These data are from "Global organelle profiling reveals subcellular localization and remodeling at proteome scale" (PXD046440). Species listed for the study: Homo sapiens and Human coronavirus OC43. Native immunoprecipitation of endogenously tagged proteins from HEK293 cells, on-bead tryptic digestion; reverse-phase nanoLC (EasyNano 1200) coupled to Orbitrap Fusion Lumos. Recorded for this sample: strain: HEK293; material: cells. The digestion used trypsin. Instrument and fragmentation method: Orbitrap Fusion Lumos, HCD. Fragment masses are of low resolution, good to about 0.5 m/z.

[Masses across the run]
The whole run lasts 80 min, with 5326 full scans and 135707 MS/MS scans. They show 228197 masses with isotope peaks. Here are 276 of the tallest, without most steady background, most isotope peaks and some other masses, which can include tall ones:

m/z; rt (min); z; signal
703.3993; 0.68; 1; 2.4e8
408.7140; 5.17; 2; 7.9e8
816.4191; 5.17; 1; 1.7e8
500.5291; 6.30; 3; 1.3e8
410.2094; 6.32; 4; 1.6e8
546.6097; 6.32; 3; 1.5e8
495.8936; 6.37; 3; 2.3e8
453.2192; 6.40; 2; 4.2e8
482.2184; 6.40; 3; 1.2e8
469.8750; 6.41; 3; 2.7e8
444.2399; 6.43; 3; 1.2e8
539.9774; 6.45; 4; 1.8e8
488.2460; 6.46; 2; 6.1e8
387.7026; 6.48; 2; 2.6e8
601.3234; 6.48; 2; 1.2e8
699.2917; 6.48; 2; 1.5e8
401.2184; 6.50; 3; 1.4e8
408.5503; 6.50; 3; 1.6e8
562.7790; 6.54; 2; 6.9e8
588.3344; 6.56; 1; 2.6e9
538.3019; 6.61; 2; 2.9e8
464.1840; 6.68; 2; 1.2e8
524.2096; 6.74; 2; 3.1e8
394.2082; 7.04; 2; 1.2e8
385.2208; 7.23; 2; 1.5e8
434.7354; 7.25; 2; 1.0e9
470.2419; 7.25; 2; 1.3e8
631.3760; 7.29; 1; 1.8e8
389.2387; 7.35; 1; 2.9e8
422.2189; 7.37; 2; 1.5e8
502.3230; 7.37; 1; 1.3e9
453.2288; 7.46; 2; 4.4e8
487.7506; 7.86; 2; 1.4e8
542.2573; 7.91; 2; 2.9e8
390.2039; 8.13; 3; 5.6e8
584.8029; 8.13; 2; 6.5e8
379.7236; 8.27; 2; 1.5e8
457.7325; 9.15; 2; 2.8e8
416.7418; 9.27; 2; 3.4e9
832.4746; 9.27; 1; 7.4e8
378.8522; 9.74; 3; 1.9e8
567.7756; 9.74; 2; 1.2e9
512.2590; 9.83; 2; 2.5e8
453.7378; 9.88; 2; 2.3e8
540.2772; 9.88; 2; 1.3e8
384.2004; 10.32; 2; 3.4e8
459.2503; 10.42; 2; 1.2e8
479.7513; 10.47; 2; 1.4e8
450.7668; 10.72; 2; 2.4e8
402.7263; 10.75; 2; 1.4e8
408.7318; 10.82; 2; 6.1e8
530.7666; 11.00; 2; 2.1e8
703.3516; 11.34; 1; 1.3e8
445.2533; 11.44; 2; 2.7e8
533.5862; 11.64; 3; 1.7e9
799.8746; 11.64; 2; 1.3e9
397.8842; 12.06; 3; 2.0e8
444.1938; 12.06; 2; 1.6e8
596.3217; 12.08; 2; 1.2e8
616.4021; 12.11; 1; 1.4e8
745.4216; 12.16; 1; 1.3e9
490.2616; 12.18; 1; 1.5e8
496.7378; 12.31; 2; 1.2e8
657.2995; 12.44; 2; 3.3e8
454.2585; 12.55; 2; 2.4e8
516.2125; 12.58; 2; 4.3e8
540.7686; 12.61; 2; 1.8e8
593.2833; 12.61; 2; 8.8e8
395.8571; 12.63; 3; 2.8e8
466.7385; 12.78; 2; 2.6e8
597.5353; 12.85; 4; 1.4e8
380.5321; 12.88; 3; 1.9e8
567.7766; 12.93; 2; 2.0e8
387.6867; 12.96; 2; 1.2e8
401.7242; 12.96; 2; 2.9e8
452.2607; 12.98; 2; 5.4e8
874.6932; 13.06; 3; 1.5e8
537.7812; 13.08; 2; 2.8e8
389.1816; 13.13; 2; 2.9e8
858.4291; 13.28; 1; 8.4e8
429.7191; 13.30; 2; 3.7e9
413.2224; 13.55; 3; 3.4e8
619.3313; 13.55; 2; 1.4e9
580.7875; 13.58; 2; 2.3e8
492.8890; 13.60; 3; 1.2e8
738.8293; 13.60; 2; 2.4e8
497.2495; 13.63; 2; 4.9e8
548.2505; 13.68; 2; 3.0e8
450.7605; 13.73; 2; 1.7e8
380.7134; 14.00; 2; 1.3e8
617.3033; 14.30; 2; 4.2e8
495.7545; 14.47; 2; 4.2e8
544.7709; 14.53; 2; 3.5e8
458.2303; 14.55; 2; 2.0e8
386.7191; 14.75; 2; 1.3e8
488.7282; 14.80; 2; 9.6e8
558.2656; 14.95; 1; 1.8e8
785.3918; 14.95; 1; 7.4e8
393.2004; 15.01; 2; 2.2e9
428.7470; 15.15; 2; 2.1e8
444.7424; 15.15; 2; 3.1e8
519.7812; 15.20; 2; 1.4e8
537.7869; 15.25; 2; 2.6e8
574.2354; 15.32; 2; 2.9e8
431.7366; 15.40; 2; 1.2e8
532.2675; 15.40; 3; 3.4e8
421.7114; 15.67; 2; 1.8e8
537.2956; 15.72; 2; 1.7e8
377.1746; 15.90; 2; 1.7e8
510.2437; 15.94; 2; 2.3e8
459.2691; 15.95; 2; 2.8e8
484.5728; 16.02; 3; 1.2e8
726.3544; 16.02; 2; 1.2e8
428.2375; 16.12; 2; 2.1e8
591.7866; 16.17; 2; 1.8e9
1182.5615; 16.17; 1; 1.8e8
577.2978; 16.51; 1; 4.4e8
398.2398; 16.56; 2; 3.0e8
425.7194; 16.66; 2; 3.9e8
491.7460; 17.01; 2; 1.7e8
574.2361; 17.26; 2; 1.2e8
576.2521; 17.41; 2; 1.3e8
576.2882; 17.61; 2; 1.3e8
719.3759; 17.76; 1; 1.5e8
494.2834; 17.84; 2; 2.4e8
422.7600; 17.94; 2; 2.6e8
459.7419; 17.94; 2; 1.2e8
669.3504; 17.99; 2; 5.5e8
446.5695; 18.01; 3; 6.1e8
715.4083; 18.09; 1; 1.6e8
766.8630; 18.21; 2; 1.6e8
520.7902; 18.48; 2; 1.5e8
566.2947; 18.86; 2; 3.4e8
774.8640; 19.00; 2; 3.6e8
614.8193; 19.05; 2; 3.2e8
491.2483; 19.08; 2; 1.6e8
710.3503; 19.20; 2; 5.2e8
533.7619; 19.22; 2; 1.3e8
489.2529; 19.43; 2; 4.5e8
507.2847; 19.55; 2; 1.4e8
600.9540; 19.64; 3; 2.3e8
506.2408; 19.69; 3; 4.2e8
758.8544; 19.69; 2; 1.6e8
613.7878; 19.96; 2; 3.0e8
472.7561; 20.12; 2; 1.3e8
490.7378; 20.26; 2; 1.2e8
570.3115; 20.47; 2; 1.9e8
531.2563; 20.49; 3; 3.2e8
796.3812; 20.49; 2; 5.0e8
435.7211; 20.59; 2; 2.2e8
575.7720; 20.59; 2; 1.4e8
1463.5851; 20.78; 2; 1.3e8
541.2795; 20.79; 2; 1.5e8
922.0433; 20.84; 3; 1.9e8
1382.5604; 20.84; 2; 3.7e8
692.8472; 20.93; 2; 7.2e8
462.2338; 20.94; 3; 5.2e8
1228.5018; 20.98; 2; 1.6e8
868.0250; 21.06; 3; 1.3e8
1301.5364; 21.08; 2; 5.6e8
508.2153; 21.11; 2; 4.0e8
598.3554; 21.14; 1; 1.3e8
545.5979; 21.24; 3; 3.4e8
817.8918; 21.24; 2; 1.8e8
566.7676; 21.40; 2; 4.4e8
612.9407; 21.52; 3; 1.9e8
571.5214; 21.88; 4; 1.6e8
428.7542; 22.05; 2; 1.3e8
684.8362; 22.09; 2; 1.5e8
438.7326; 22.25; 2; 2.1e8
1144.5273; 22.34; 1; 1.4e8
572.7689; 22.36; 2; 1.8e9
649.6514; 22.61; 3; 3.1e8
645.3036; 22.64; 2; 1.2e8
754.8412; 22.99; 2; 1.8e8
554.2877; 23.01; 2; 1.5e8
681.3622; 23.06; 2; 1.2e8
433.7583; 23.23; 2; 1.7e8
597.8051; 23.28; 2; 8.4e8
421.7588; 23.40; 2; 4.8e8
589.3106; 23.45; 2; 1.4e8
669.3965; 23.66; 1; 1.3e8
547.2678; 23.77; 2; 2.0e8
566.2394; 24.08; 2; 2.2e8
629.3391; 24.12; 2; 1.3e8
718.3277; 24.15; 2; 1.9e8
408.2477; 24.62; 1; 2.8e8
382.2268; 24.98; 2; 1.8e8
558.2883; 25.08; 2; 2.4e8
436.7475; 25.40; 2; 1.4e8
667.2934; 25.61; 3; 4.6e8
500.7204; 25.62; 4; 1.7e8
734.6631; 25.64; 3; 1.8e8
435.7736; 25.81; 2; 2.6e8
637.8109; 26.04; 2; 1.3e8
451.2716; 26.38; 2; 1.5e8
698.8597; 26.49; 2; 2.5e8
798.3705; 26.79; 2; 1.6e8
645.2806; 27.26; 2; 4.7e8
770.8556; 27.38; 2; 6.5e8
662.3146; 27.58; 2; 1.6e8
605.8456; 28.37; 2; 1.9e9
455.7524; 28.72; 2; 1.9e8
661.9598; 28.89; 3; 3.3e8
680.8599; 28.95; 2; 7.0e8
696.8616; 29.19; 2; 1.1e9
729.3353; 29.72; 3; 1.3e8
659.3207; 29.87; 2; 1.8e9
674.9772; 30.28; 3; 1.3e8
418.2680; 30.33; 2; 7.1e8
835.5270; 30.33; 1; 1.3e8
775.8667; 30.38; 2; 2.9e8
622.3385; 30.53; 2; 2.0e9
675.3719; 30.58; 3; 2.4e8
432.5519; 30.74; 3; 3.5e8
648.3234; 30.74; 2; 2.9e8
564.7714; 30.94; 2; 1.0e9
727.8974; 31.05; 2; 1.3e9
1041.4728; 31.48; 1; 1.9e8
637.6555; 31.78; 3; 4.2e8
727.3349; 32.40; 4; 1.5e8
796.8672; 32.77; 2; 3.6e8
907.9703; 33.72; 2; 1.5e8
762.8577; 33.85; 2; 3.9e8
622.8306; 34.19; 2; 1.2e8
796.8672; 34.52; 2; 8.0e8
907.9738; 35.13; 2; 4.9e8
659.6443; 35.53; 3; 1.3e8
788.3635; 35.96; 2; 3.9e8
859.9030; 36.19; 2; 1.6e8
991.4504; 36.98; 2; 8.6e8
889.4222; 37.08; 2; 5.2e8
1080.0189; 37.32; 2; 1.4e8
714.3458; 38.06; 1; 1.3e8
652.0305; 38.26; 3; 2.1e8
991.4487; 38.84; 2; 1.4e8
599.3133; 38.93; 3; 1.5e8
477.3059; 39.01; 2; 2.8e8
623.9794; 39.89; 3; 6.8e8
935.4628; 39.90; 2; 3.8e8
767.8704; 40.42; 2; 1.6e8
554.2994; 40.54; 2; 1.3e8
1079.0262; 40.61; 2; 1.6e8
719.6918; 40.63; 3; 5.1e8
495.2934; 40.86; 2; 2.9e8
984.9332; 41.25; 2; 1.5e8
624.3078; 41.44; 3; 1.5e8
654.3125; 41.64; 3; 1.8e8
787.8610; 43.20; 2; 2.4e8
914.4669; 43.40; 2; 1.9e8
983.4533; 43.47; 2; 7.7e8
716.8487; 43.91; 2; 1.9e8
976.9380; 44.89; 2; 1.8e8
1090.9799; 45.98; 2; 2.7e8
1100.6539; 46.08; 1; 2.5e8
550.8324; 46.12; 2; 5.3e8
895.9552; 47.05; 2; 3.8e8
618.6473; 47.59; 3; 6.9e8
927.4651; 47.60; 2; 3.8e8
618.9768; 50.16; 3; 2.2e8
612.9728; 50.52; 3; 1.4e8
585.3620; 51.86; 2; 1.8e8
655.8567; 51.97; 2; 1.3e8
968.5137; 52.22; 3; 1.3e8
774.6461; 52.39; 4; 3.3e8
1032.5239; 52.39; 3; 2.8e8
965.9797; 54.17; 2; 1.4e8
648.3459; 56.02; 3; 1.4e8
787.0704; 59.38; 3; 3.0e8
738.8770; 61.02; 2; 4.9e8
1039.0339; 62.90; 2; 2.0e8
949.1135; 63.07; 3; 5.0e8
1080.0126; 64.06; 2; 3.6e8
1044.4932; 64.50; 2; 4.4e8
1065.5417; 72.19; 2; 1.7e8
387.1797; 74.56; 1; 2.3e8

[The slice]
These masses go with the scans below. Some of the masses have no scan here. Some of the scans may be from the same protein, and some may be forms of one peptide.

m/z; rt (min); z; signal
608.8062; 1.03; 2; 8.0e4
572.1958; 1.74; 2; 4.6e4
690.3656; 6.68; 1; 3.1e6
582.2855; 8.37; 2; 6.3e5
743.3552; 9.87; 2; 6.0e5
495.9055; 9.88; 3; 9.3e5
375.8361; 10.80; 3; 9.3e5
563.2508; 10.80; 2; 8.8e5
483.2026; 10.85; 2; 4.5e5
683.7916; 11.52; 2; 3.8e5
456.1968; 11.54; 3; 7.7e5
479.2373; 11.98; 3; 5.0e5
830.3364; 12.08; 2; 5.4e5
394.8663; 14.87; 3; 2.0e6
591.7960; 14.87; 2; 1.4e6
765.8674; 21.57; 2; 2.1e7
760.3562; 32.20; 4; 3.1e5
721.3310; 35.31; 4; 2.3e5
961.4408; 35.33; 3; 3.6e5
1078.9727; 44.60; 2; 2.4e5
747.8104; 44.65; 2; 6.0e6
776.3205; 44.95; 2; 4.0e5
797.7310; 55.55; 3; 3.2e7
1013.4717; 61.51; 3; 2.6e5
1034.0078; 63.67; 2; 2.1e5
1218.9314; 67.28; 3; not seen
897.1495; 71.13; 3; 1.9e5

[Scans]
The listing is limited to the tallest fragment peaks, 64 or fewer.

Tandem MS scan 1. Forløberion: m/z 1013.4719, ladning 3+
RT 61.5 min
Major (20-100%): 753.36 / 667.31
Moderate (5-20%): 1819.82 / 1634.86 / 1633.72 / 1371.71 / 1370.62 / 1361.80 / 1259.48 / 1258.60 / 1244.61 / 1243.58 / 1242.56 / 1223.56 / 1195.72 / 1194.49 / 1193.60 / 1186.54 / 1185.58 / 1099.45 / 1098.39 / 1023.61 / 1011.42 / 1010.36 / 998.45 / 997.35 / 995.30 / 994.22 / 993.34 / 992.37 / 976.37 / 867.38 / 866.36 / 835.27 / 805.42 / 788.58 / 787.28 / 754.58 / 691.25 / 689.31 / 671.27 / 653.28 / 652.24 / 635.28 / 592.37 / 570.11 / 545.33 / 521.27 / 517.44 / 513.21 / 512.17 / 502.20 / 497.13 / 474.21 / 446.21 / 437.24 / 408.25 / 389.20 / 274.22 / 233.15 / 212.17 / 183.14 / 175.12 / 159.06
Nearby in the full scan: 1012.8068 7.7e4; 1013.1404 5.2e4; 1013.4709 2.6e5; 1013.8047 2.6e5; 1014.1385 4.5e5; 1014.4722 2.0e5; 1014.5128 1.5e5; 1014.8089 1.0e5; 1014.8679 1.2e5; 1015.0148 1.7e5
Proposed sequence: PYQGVGSSSM[+15.9949]PLWDFQGSTMLTSQYVR
Estimated probability: 99%
Annotated peaks: y6 = 753.36 | y5 = 652.24 | b15^2 or a9 = 835.27 | y7 = 866.36 | immonium W = 159.06 | y11 = 1242.56 | b5 = 545.33 | b3 = 389.20 | y7 iso1 = 867.38 | y8 = 997.35 | y1 = 175.12 | y5 iso1 = 653.28 | y5-NH3 = 635.28 | y3 = 437.24 | b4 = 446.21 | b7-H2O = 671.27 | b10 = 1010.36 | y9 = 1098.39 | b10-H2O = 992.37 | b22^2 = 1194.49 | a2 = 233.15 | b7 = 689.31 | y8 iso1 = 998.45 | y12 = 1370.62 | y2 = 274.22 | y10 = 1185.58

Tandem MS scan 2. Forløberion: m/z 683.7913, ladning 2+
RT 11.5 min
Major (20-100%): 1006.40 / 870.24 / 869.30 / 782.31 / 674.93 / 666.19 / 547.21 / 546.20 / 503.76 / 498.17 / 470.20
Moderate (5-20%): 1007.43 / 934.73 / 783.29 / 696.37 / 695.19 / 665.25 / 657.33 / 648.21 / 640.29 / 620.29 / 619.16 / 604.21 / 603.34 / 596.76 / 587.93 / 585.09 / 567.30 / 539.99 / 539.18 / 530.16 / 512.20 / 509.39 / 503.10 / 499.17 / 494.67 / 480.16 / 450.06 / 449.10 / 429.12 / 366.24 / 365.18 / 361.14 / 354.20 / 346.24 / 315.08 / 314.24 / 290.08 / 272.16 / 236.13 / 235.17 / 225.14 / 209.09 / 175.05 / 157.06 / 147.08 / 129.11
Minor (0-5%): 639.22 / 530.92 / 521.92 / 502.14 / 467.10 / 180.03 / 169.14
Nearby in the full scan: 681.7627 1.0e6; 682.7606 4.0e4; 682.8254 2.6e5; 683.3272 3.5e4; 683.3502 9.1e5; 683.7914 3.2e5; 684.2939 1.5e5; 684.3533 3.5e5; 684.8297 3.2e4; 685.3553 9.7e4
Proposed sequence: SSDAHSSWYNGR
Estimated probability: 99%
Annotated peaks: y7 = 869.30 | prec-H2O^2 = 674.93 | y6 = 782.31 | y8^2 = 503.76 | y8 = 1006.40 | y7 iso1 = 870.24 | a5 = 470.20 | b5 = 498.17 | y5 = 695.19 | b3 = 290.08 | y4 = 509.39 | y8-H2O^2 = 494.67 | y9^2 = 539.18 | y10^2 or b11^2 = 596.76 | b3-H2O = 272.16 | y8 iso1 = 1007.43 | b6 = 585.09 | b2 or y1 = 175.05 | y6 iso1 = 783.29 | y11^2 = 640.29 | y3 = 346.24 | b6-H2O = 567.30 | b5-H2O = 480.16 | b4 = 361.14 | y5 iso1 = 696.37 | a2 = 147.08 | b5 iso1 = 499.17

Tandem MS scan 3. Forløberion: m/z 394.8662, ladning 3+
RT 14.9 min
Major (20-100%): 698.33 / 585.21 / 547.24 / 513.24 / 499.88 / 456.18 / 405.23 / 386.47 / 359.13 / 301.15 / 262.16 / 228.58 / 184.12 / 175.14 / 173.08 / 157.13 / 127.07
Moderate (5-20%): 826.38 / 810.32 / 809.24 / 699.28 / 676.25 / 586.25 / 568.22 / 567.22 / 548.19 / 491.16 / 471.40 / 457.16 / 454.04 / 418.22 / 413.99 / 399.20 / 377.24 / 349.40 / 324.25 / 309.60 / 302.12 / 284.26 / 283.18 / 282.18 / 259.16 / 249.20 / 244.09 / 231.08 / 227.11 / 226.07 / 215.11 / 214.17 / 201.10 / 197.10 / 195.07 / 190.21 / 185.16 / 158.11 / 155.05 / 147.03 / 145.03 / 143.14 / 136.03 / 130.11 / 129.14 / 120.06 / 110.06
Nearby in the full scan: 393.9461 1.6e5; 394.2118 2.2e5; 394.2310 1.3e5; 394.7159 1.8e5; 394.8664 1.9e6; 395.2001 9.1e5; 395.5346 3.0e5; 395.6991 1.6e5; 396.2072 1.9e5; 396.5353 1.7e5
Proposed sequence: ALGDQLEGHSR
Estimated probability: 99%
Annotated peaks: a2 or y1-H2O = 157.13 | y5 = 585.21 | y4 = 456.18 | y6 = 698.33 | y9^2 = 499.88 | y1 = 175.14 | y2 = 262.16 | y4^2 = 228.58 | y5 iso1 = 586.25 | y2-H2O = 244.09 | y6 iso1 = 699.28 | y4 iso1 = 457.16 | y3 = 399.20 | y7^2 = 413.99 | y7 = 826.38 | y8^2 = 471.40 | immonium H = 110.06 | a3 = 214.17

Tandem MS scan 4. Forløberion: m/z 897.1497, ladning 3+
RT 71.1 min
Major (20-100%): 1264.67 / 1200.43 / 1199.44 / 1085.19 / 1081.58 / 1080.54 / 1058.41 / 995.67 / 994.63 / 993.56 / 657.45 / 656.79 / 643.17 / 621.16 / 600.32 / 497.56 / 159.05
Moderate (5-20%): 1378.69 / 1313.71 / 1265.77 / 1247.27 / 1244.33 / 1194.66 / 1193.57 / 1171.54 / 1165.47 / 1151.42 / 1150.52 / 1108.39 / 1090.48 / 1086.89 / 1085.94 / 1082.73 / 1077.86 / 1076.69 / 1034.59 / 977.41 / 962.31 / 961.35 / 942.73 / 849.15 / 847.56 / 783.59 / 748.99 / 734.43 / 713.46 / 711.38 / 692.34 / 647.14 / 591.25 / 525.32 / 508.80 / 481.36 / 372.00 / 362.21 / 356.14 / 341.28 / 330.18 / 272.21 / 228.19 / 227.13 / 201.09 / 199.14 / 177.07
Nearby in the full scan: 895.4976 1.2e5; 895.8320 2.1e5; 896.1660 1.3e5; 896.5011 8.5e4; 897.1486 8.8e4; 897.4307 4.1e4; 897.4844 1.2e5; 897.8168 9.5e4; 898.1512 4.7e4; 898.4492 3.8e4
Proposed sequence: GFGGAMTDAAALNILALSPPAQNLLLK, carrying a sodium ion in place of a proton (+21.982 Da) at an undetermined site
Estimated probability: 40%
Annotated peaks: y9 = 993.56 | y9^2 = 497.56 | y9 iso1 = 994.63 | y5 = 600.32 | b14^2 = 656.79 | y10 = 1080.54 | b13 = 1199.44 | y21^2 = 1085.19 | b13 iso1 = 1200.43 | y12 = 1264.67 | y12 iso1 = 1265.77 | b16^2 = 748.99 | a2 = 177.07 | b15^2 = 713.46 | b13-H2O^2 = 591.25 | b18^2 = 849.15 | y11 = 1193.57 | y20^2 = 1034.59 | y3-NH3 = 356.14 | b5-H2O = 372.00 | y6-NH3 = 711.38

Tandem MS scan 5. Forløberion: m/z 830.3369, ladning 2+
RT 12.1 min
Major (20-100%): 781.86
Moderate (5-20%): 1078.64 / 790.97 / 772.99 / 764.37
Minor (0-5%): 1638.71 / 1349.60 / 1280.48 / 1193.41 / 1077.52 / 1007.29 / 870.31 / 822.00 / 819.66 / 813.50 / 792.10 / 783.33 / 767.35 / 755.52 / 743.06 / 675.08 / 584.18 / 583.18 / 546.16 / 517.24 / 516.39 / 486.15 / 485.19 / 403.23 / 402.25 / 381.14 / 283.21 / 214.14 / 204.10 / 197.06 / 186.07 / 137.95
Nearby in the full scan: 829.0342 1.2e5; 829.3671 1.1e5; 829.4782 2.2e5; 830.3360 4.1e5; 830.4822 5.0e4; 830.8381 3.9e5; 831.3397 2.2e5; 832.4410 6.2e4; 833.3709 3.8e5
Proposed sequence: GRS[+79.9663]SDAHSSWYNGR
Estimated probability: 75%
Other contenders: GRSS[+79.9663]DAHSSWYNGR - 5%
Annotated peaks (top candidate): b7 = 790.97 | b7-H2O = 772.99 | y6-H2O = 764.37 | b5-H3PO4 = 485.19 | b5 = 583.18 | b2-NH3 = 197.06 | b7 iso1 = 792.10 | b3 = 381.14 | b3-H3PO4 = 283.21

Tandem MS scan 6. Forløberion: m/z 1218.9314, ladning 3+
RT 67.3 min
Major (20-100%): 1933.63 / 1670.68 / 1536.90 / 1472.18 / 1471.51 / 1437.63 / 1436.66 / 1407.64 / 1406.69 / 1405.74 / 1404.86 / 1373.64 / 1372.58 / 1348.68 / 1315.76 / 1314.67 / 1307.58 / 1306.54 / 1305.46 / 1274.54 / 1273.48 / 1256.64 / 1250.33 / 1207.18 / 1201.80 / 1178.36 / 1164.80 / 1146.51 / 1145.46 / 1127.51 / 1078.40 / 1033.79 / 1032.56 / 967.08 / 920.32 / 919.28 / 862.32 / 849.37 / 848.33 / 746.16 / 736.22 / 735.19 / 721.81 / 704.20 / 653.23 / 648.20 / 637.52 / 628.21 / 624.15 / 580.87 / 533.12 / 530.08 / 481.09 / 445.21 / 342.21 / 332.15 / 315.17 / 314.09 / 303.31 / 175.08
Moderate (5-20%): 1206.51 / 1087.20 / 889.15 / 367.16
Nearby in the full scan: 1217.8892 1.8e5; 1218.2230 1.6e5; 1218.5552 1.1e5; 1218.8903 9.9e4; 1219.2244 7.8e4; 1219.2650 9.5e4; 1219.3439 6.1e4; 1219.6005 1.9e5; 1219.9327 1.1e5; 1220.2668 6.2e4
Proposed sequence: SAAHPGLVEPADGAMPSFLLEQGSM[+15.9949]ILALSDTEQR
Estimated probability: 90%
Annotated peaks: y6 = 735.19 | y8 = 919.28 | y7 = 848.33 | y9 = 1032.56 | y6 iso1 = 736.22 | b9 = 862.32 | y10 or b12 = 1145.46 | y7 iso1 = 849.37 | y8 iso1 = 920.32 | y2 = 303.31 | y4 = 533.12 | b14^2 = 637.52 | y1 = 175.08 | b14 = 1273.48 | y25^2 = 1348.68 | y13 = 1436.66 | b14 iso1 = 1274.54 | y5 = 648.20 | y10-H2O or b12-H2O = 1127.51 | b4 or b8^2 = 367.16

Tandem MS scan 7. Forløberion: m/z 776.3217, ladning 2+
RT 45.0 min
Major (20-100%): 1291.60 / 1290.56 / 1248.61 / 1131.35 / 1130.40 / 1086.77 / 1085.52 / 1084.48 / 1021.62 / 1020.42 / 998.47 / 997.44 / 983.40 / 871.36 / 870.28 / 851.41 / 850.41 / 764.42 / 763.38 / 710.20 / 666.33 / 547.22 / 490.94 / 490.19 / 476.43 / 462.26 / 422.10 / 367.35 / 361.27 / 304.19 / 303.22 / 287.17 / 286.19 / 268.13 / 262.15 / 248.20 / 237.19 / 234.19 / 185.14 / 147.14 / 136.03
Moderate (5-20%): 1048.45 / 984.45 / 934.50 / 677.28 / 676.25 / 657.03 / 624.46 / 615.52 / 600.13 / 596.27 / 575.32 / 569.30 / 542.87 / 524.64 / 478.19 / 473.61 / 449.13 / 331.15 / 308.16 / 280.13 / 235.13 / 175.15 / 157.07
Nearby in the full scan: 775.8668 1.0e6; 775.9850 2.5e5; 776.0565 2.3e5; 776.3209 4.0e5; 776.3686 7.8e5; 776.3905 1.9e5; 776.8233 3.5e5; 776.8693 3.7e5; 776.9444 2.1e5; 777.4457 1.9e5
Proposed sequence: [+57.0215]-GFC[+57.0215]FLC[+57.0215]YEDQR
Estimated probability: 70%
Annotated peaks: a2 = 234.19 | y6 = 870.28 | y9 = 1290.56 | y7 = 983.40 | immonium Y = 136.03 | y8 = 1130.40 | y2 = 303.22 | b2 = 262.15 | b3 = 422.10 | y9 iso1 = 1291.60 | y5 = 710.20 | y4 = 547.22 | y8 iso1 = 1131.35 | y6 iso1 = 871.36 | y1 = 175.15 | y7 iso1 = 984.45 | y1-H2O = 157.07 | b4 = 569.30

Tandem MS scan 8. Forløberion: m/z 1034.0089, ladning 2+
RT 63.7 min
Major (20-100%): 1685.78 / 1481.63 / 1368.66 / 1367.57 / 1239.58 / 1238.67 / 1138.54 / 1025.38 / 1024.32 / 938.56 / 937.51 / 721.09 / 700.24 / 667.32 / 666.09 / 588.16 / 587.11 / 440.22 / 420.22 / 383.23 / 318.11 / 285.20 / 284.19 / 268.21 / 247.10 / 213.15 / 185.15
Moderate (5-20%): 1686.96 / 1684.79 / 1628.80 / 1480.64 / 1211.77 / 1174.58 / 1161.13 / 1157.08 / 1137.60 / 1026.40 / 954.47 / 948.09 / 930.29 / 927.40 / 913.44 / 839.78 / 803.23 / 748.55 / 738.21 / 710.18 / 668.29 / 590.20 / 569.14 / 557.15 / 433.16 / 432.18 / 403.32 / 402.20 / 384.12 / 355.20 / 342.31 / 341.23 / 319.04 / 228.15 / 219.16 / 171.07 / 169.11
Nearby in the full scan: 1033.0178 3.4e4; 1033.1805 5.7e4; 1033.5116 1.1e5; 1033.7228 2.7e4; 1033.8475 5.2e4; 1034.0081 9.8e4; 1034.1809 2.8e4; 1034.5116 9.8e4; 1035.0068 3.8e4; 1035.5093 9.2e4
Proposed sequence: DPAVGFLETISPGYSIHTY
Estimated probability: 99%
Annotated peaks: b3 = 284.19 | y8 = 937.51 | prec-H2O^2 = 1025.38 | b6 = 587.11 | y3 = 420.22 | b2 = 213.15 | y8 iso1 = 938.56 | y9 = 1024.32 | y12 = 1367.57 | b5 = 440.22 | b4 = 383.23 | b7 = 700.24 | a2 = 185.15 | y11 = 1238.67 | y3-H2O = 402.20 | y13 = 1480.64 | a4 = 355.20 | y15 = 1684.79 | b9 = 930.29 | y10 = 1137.60 | b6-H2O or y10^2 = 569.14

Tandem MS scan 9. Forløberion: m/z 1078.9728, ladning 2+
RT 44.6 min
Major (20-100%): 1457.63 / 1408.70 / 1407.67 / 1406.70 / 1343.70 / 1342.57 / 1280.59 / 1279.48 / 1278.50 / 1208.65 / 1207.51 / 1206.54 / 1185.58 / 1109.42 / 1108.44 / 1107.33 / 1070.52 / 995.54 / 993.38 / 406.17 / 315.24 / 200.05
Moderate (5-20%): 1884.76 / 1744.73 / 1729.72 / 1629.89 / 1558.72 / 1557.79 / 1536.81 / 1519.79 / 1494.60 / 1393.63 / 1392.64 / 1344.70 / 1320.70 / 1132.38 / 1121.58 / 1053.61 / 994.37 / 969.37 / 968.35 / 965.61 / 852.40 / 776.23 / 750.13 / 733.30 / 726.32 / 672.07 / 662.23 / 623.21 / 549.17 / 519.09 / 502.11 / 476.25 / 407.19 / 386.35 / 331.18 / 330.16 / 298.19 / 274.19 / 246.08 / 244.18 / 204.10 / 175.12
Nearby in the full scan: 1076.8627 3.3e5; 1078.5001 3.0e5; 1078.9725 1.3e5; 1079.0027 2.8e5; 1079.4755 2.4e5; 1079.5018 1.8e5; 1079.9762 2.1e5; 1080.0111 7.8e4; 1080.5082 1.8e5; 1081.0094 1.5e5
Proposed sequence: AQDVDATNPNYEIM[+15.9949]C[+57.0215]MIR
Estimated probability: 70%
Other contenders: AQDVDATNPNYEIMC[+57.0215]M[+15.9949]IR - 20%
Annotated peaks (top candidate): y10 = 1342.57 | b3 = 315.24 | b2 = 200.05 | y9^2 = 623.21 | y5 = 726.32 | y7 = 968.35 | y10^2 = 672.07 | y12 = 1557.79 | y12 iso1 = 1558.72 | y1 = 175.12 | b3-NH3 = 298.19

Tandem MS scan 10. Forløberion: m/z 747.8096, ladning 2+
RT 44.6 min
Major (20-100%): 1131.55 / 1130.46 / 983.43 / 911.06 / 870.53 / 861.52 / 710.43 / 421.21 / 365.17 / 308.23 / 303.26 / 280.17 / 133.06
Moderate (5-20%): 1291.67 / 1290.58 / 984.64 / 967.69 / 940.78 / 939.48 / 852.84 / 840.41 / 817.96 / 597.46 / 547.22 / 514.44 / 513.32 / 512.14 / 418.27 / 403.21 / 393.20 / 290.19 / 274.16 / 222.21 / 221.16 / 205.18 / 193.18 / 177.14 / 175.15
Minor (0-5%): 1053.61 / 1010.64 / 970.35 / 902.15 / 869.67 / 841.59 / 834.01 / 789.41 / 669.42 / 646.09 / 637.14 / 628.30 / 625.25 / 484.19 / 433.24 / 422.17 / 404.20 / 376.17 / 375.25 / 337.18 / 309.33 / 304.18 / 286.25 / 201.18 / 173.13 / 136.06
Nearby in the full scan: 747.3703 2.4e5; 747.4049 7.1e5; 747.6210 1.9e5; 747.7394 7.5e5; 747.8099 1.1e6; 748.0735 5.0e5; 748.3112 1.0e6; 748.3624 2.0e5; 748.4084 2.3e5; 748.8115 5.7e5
Proposed sequence: GFC[+57.0215]FLC[+57.0215]YEDQR
Estimated probability: 99%
Annotated peaks: y6 = 870.53 | y7 = 983.43 | y8 = 1130.46 | y5 = 710.43 | y2 = 303.26 | b3 = 365.17 | y8 iso1 = 1131.55 | a2 = 177.14 | y9 = 1290.58 | y4 = 547.22 | y3 = 418.27 | b2 = 205.18 | y1 = 175.15 | y9 iso1 = 1291.67 | b4 = 512.14 | a3 = 337.18 | immonium Y = 136.06 | a4 = 484.19 | b5 = 625.25 | y2-NH3 = 286.25

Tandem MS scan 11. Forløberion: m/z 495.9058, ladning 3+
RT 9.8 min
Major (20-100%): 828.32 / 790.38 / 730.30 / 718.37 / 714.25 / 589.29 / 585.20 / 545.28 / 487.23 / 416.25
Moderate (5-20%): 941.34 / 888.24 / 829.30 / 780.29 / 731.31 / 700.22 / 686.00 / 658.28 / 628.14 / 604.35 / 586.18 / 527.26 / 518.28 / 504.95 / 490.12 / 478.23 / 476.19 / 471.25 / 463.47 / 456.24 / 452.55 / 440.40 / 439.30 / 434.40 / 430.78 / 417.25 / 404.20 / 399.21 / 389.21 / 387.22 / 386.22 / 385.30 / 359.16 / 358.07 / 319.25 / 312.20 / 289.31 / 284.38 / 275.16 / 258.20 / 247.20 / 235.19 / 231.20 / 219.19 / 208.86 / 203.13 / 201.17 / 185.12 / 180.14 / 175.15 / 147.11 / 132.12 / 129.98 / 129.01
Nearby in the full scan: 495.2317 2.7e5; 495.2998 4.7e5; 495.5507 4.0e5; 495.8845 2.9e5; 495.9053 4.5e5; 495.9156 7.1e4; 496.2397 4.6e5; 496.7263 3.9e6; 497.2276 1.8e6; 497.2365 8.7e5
Proposed sequence: RNNAEENLEPSGR
Estimated probability: 99%
Annotated peaks: y4 = 416.25 | b7 = 828.32 | y5 = 545.28 | b5 = 585.20 | b6 = 714.25 | y4^2 = 208.86 | y4 iso1 = 417.25 | b7 iso1 = 829.30 | b11^2 = 628.14 | prec-H2O^3 = 490.12 | b4 = 456.24 | y1 = 175.15 | b5 iso1 = 586.18 | y3 = 319.25 | b8^2 = 471.25 | y6 = 658.28 | b3 = 385.30 | y4-NH3 = 399.21

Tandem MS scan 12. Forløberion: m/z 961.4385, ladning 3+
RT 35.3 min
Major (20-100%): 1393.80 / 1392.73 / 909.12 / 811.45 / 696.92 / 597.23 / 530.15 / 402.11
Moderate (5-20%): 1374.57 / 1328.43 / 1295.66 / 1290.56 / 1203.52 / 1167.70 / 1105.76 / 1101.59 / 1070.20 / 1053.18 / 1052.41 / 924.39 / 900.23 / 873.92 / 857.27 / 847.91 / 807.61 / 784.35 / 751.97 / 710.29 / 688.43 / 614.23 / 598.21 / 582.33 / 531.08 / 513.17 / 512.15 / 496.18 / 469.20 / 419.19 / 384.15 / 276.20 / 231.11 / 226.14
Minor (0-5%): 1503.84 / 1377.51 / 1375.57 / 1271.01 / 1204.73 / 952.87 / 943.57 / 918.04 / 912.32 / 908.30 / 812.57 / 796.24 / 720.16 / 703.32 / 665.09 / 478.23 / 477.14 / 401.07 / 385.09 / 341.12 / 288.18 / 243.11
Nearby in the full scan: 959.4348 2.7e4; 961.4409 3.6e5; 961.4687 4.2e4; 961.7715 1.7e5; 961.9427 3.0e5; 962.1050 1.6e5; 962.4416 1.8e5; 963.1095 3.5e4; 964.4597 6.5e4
Proposed sequence: INDNSEAPAHLQTDFQMLHQDESNK
Estimated probability: 90%
Annotated peaks: y18^2 = 1070.20 | b21^2 = 1203.52 | y19^2 = 1105.76 | y23^2 = 1328.43 | y7 = 857.27 | y9 = 1101.59 | b12 = 1290.56 | y6-NH3 = 703.32 | y6 = 720.16 | y4 = 477.14 | y2-H2O = 243.11 | b9 = 912.32

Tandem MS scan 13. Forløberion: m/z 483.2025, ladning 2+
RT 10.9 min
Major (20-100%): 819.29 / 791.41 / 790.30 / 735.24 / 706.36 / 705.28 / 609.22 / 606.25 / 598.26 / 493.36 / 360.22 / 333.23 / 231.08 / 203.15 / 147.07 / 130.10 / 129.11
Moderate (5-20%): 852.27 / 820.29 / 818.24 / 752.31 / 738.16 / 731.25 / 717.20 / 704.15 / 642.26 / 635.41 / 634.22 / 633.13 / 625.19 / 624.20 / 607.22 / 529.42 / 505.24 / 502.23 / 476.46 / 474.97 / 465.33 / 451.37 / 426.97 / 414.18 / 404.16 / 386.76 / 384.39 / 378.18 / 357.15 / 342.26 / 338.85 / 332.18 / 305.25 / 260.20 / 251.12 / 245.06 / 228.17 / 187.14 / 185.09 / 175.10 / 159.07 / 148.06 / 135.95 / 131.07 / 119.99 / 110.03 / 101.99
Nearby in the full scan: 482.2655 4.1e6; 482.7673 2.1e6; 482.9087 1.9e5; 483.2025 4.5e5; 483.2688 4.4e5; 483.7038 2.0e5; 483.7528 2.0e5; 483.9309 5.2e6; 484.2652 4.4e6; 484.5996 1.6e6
Proposed sequence: DDEIC[+57.0215]GTR
Estimated probability: 80%
Annotated peaks: y4 = 493.36 | y5 = 606.25 | b7 = 791.41 | b2 = 231.08 | b3 = 360.22 | y3 = 333.23 | a2 = 203.15 | y6 = 735.24 | y1 = 175.10 | y5 iso1 = 607.22 | b5 = 633.13 | b3-H2O = 342.26 | a3 = 332.18

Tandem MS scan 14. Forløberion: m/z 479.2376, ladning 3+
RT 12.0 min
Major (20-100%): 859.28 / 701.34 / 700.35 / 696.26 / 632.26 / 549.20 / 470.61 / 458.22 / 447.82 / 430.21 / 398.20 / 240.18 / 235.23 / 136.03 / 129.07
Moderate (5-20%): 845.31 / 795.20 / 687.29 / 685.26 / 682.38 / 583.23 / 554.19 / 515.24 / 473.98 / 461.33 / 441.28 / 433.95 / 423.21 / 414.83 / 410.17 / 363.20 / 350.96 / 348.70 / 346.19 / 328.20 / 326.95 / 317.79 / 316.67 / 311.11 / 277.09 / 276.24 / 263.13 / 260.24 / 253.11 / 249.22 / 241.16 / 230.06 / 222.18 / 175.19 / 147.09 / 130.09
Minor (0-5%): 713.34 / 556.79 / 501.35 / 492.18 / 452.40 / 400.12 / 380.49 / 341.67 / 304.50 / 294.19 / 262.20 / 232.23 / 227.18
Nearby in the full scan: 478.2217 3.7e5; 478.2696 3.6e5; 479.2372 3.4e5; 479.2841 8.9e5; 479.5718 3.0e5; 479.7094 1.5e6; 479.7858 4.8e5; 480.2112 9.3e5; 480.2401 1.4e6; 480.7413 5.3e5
Proposed sequence: HRQETVDYM[+15.9949]IK
Estimated probability: 90%
Annotated peaks: immonium Y = 136.03 | y1-H2O = 129.07 | y1 = 147.09 | b7^2 or y10^3 = 433.95 | b8^2 = 515.24 | b5^2 = 326.95 | y5 = 685.26 | y2 = 260.24 | b2 = 294.19

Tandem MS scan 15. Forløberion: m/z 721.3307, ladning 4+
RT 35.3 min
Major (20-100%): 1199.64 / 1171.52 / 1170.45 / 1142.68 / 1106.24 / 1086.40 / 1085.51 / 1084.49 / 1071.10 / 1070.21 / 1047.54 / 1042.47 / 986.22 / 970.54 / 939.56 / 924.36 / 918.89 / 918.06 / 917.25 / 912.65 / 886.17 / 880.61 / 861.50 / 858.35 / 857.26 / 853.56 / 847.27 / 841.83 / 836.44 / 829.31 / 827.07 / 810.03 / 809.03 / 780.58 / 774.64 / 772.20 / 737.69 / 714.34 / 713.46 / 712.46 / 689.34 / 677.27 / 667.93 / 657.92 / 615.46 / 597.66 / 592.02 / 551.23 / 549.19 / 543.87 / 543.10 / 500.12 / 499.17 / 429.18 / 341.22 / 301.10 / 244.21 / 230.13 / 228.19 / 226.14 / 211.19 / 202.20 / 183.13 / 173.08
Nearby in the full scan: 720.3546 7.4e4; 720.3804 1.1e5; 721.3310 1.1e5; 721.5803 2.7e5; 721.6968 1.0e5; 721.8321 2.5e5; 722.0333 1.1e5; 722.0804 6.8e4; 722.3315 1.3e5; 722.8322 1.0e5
The same neutral mass as scan 12, in a different charge state and at about the same time. Shared peaks include that scan's b9, y7 and y18^2.
Proposed sequence: INDNSEAPAHLQTDFQMLHQDESNK
Estimated probability: 99%
Annotated peaks: y23^3 = 886.17 | y18^2 = 1070.21 | y16^2 = 986.22 | b2 = 228.19 | y16^3 = 657.92 | b9 = 912.65 | y7 = 857.26 | y8 = 970.54 | y20^3 = 780.58 | y7 iso1 = 858.35 | b2-NH3 = 211.19 | y7^2 or a4 = 429.18 | y9-NH3 = 1084.49 | y20^2 = 1170.45 | y10^2 = 615.46

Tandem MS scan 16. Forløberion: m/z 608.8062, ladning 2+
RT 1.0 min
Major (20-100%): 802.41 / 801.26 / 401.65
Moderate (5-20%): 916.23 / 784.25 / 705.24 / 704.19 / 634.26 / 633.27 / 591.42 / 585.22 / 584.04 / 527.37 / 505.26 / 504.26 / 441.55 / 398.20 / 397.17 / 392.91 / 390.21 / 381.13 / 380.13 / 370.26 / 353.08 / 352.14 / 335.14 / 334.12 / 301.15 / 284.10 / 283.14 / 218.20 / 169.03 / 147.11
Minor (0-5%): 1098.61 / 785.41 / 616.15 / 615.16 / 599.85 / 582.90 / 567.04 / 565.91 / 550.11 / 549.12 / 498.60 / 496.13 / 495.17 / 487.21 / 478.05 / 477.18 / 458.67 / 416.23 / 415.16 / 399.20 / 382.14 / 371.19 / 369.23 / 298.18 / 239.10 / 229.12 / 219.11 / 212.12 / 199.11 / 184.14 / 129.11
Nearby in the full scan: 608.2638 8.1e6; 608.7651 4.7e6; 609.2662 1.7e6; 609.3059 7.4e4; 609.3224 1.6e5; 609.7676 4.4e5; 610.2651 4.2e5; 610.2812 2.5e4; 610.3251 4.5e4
Proposed sequence: ENGPPHSHTLK
Estimated probability: 98%
Annotated peaks: y7-NH3 = 802.41 | b3-H2O = 283.14 | y6-NH3 = 705.24 | b4-H2O = 380.13 | b4 = 398.20 | y1 = 147.11 | a4 = 370.26 | b3 = 301.15 | y1-H2O = 129.11 | b4 iso1 = 399.20 | b5 = 495.17 | b6-NH3 = 615.16 | b5-H2O = 477.18 | prec-H2O^2 = 599.85

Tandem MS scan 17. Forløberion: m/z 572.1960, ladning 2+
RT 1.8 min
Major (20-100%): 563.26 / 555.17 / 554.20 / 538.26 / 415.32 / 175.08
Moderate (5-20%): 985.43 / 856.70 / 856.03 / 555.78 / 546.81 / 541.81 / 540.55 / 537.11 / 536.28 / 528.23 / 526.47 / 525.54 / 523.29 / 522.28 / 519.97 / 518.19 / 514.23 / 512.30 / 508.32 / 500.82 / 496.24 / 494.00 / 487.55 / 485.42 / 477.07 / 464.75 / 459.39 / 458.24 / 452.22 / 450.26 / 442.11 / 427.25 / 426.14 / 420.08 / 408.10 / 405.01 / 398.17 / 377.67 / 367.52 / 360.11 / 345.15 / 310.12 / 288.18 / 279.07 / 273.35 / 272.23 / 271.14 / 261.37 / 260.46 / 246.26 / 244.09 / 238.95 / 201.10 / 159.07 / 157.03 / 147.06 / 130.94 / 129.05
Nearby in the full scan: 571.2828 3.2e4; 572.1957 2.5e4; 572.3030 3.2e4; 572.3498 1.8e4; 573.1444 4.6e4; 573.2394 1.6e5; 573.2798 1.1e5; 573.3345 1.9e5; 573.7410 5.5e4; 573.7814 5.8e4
Proposed sequence: not identified

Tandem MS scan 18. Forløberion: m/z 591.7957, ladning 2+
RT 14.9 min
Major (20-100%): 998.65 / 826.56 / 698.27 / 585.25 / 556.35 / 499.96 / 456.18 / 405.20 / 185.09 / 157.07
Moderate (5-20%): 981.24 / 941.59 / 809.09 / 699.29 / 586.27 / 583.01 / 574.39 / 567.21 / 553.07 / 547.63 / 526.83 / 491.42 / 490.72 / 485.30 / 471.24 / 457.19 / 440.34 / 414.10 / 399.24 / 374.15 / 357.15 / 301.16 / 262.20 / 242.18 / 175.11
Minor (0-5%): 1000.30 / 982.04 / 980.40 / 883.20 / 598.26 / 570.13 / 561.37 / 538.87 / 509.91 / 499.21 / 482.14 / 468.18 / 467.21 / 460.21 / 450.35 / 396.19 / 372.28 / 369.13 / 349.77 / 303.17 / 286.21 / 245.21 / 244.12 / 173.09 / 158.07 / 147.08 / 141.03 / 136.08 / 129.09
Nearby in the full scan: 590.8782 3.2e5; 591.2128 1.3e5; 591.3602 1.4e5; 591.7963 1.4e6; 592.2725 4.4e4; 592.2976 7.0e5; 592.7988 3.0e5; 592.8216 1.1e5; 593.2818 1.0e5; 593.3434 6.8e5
The same neutral mass as scan 3, in a different charge state and at about the same time. Recurring here: that scan's y3, y4, y5, y6, y7, y7^2, y8^2 and y9^2.
Proposed sequence: ALGDQLEGHSR
Estimated probability: 99%
Annotated peaks: y9 = 998.65 | a2 = 157.07 | y5 = 585.25 | y9^2 = 499.96 | y6 = 698.27 | y4 = 456.18 | y7 = 826.56 | y10^2 = 556.35 | b2 = 185.09 | y8 = 941.59 | prec-H2O^2 = 583.01 | y2 = 262.20 | y7^2 = 414.10 | y6 iso1 = 699.29 | y4 iso1 = 457.19 | y1 = 175.11 | y8^2 = 471.24 | y5 iso1 = 586.27 | y9-H2O^2 = 490.72 | b4 = 357.15 | b3 = 242.18 | y3 = 399.24 | b5 = 485.30 | y5-H2O = 567.21 | b5-NH3 = 468.18 | y2-H2O = 244.12 | b5-H2O = 467.21 | b6 = 598.26 | y6^2 = 349.77

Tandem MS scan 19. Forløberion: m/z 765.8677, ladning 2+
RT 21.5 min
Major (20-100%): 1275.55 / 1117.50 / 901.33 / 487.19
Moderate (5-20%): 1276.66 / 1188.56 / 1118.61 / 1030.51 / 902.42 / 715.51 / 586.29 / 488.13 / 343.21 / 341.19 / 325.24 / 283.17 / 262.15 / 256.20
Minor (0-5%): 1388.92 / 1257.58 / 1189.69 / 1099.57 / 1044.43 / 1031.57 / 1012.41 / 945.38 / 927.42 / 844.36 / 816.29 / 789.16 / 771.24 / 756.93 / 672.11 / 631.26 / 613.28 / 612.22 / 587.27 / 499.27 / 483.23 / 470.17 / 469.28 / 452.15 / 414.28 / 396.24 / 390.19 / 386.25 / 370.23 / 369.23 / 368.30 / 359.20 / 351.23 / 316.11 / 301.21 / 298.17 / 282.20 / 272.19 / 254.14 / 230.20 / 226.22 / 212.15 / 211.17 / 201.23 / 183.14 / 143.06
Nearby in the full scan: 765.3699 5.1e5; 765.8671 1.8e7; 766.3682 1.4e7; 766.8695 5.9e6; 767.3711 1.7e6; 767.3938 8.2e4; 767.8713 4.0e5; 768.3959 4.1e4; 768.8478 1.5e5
Proposed sequence: AALSASEGEEVPQDK
Estimated probability: 99%
Annotated peaks: y4 = 487.19 | y10 = 1117.50 | y8 = 901.33 | y12 = 1275.55 | y4 iso1 = 488.13 | y11 = 1188.56 | y5 = 586.29 | y9 = 1030.51 | y10 iso1 = 1118.61 | b3 = 256.20 | y12 iso1 = 1276.66 | y6 = 715.51 | b4-H2O = 325.24 | y2 = 262.15 | b4 = 343.21 | y8 iso1 = 902.42 | y7 = 844.36 | b2 = 143.06 | y4-H2O = 469.28 | y11 iso1 = 1189.69 | b5-H2O = 396.24 | b10 = 945.38 | b5 = 414.28 | y12-H2O = 1257.58 | prec-H2O^2 = 756.93 | b10-H2O = 927.42 | y9 iso1 = 1031.57 | y3 = 390.19 | a5 = 386.25 | b6-H2O = 483.23 | y5 iso1 = 587.27 | b11 = 1044.43

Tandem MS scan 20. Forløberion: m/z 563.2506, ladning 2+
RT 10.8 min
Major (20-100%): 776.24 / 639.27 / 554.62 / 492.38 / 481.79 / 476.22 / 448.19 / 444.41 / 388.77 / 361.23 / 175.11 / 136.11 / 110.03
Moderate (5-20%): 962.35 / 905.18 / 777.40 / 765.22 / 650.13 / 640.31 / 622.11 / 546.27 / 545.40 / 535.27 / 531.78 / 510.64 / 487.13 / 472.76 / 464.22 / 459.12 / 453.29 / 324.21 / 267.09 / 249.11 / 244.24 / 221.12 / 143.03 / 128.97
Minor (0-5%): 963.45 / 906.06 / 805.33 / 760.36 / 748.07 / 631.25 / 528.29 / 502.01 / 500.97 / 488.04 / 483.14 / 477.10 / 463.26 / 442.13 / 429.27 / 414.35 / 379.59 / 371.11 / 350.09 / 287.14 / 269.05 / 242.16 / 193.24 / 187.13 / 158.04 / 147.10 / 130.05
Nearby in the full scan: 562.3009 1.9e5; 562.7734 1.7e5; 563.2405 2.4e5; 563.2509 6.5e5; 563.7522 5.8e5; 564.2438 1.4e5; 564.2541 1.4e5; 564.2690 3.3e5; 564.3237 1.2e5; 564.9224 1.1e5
Proposed sequence: YGEHYDSVR
Estimated probability: 99%
Annotated peaks: y6^2 = 388.77 | y5 = 639.27 | y8^2 = 481.79 | prec-H2O^2 = 554.62 | y1 = 175.11 | y4 = 476.22 | y7-H2O^2 = 444.41 | y3 = 361.23 | y6 = 776.24 | immonium H = 110.03 | y7^2 = 453.29 | y4-NH3 or a4 = 459.12 | b4 = 487.13 | b2 = 221.12 | y8 = 962.35 | y5 iso1 = 640.31 | b6 = 765.22 | y6 iso1 = 777.40 | b5 = 650.13 | y1-NH3 = 158.04 | b3 = 350.09 | y4 iso1 = 477.10 | b4 iso1 = 488.04 | y8 iso1 = 963.45

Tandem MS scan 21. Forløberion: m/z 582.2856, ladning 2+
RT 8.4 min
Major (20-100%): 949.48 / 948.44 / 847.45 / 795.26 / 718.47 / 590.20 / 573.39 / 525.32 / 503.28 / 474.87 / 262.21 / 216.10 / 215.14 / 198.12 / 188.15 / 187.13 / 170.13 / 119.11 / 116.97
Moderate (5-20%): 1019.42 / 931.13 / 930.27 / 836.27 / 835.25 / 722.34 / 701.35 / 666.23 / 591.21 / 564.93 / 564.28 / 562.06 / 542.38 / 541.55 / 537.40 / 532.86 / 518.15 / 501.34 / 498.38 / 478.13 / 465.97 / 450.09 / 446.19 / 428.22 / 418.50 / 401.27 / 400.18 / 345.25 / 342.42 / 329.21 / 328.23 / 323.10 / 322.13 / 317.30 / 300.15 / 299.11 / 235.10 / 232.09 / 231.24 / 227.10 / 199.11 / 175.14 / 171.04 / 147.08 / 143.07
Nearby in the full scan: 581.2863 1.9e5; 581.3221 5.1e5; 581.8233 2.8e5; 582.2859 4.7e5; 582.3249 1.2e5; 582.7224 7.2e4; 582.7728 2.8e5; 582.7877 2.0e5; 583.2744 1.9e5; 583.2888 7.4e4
Proposed sequence: [+57.0215]-SATEQSGTGIR
Estimated probability: 80%
Annotated peaks: y9 = 948.44 | a2 = 188.15 | y7 = 718.47 | y6 = 590.20 | y9 iso1 = 949.48 | b2 = 216.10 | prec-H2O^2 = 573.39 | y8 = 847.45 | y5 = 503.28 | y9^2 = 474.87 | b2-H2O = 198.12 | y1 = 175.14 | y6 iso1 = 591.21 | b3 = 317.30 | y10 = 1019.42 | b4-H2O = 428.22 | y7-NH3 or b7-NH3 = 701.35 | b4 or y4 = 446.19 | y3 = 345.25 | y3-NH3 = 328.23 | b3-H2O = 299.11

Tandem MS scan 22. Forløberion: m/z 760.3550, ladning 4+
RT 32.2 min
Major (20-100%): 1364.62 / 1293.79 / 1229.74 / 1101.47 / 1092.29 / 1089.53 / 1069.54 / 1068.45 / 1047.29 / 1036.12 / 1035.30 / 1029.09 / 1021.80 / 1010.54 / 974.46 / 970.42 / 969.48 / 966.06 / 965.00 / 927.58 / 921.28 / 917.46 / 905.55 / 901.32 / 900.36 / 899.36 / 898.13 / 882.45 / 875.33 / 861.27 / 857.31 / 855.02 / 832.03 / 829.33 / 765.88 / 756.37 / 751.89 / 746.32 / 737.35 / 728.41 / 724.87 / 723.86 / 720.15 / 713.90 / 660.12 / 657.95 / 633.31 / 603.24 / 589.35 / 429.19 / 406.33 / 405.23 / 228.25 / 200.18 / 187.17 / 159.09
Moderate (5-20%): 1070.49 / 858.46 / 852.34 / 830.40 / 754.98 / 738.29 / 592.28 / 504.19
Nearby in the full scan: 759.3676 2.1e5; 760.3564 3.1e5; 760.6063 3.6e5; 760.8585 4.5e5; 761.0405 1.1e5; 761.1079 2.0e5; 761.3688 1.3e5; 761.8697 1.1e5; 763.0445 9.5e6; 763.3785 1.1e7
Against scan 15, this peptide measures about 156.10 Da heavier. The peaks in common include scan 15's y7, y8 and y16^3. Moved by the same mass: that scan's b9 to 1068.45 (b10 here).
Proposed sequence: RINDNSEAPAHLQTDFQMLHQDESNK
Estimated probability: 99%
Annotated peaks: b15^2 = 832.03 | y8 = 970.42 | b8 = 900.36 | b11^2 = 603.24 | b22^3 = 855.02 | b7 = 829.33 | y16^3 = 657.95 | b17^2 = 969.48 | y7 = 857.31 | y18^3 = 713.90 | b10 = 1068.45 | b25^3 = 965.00 | y6 = 720.15 | y19^3 = 737.35 | y12^2 = 746.32 | y14^2 = 861.27 | b10 iso1 = 1069.54 | b18^2 = 1035.30 | y15^2 = 917.46 | b12^2 = 660.12 | b16^2 = 905.55 | b8 iso1 = 901.32 | y7^2 = 429.19 | y9 = 1101.47 | y17^2 = 1021.80 | b13^2 = 723.86 | y14-NH3^2 or y14-H2O^2 = 852.34 | b7 iso1 = 830.40 | y7 iso1 = 858.46 | y5 = 592.28

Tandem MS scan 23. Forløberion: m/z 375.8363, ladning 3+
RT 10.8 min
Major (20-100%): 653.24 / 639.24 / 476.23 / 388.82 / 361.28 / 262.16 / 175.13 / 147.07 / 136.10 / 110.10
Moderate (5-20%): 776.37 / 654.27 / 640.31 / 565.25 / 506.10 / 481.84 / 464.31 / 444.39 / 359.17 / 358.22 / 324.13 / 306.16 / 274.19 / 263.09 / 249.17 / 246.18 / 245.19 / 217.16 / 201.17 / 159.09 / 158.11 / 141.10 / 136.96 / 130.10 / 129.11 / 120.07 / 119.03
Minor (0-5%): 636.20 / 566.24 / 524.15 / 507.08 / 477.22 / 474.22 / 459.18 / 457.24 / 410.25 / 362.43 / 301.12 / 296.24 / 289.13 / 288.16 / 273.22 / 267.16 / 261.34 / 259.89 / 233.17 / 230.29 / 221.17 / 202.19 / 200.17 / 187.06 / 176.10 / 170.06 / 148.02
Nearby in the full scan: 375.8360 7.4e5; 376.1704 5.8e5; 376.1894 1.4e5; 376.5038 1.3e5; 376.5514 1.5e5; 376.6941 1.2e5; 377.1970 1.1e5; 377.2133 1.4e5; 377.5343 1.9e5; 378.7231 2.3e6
Same neutral mass as scan 20, at another charge and at about the same time. The peaks in common include that scan's b2, y1, y3, y5, y6, y6^2 and y8^2.
Proposed sequence: YGEHYDSVR
Estimated probability: 99%
Annotated peaks: immonium Y = 136.10 | y6^2 = 388.82 | y5 = 639.24 | immonium H = 110.10 | y4 or b8^2 = 476.23 | y3 = 361.28 | y1 = 175.13 | y8^2 = 481.84 | y1-NH3 = 158.11 | y5 iso1 = 640.31 | y6 = 776.37 | y2 = 274.19 | b2 = 221.17 | y3 iso1 = 362.43

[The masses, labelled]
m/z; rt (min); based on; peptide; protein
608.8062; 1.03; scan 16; ENGPPHSHTLK; CDC6
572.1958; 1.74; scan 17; no label; -
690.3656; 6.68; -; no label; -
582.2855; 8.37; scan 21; [+57.0215]-SATEQSGTGIR (uncertain); AIFM1, if the peptide is right
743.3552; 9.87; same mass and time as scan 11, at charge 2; RNNAEENLEPSGR; OTUD3
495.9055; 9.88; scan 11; RNNAEENLEPSGR; OTUD3
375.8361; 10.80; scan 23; YGEHYDSVR; OTUD3
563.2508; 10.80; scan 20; YGEHYDSVR; OTUD3
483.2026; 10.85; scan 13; DDEIC[+57.0215]GTR (uncertain); UNC13B, if the peptide is right
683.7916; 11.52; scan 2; SSDAHSSWYNGR; RBMX2
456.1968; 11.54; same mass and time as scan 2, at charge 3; SSDAHSSWYNGR; RBMX2
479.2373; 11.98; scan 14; HRQETVDYM[+15.9949]IK; OTUD3
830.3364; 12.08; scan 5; GRS[+79.9663]SDAHSSWYNGR (uncertain); RBMX2, if the peptide is right
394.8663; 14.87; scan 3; ALGDQLEGHSR; OTUD3
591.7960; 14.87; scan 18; ALGDQLEGHSR; OTUD3
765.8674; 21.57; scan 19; AALSASEGEEVPQDK; AIFM1
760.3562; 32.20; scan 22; RINDNSEAPAHLQTDFQMLHQDESNK; OTUD3
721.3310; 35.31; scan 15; INDNSEAPAHLQTDFQMLHQDESNK; OTUD3
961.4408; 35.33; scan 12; INDNSEAPAHLQTDFQMLHQDESNK; OTUD3
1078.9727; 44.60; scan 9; AQDVDATNPNYEIM[+15.9949]C[+57.0215]MIR (site uncertain); KIF2A
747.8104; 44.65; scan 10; GFC[+57.0215]FLC[+57.0215]YEDQR; RBMX2
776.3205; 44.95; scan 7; [+57.0215]-GFC[+57.0215]FLC[+57.0215]YEDQR (uncertain); RBMX2, if the peptide is right
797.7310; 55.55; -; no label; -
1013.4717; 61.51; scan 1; PYQGVGSSSM[+15.9949]PLWDFQGSTMLTSQYVR; LMAN2
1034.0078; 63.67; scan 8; DPAVGFLETISPGYSIHTY; GBA1
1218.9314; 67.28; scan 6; SAAHPGLVEPADGAMPSFLLEQGSM[+15.9949]ILALSDTEQR; CCDC51
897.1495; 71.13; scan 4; GFGGAMTDAAALNILALSPPAQNLLLK plus a sodium ion in place of a proton (+21.982 Da), site not determined (only a guess); GBA1, if the peptide is right

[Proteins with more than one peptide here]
- Scans 2 and 10: 2 peptides of RNA-binding motif protein, X-linked 2 (RBMX2, Q9Y388). These scans cover residues 78-88 and 272-283 of its 322 residues. Scans 5 and 7 may belong here too.
- Scans 3, 11, 12, 14, 15, 18, 20, 22 and 23: 6 peptides of OTU domain-containing protein 3 (OTUD3, Q5T2D3). These scans cover residues 80-90, 95-105, 179-213 and 277-289 of its 398 residues.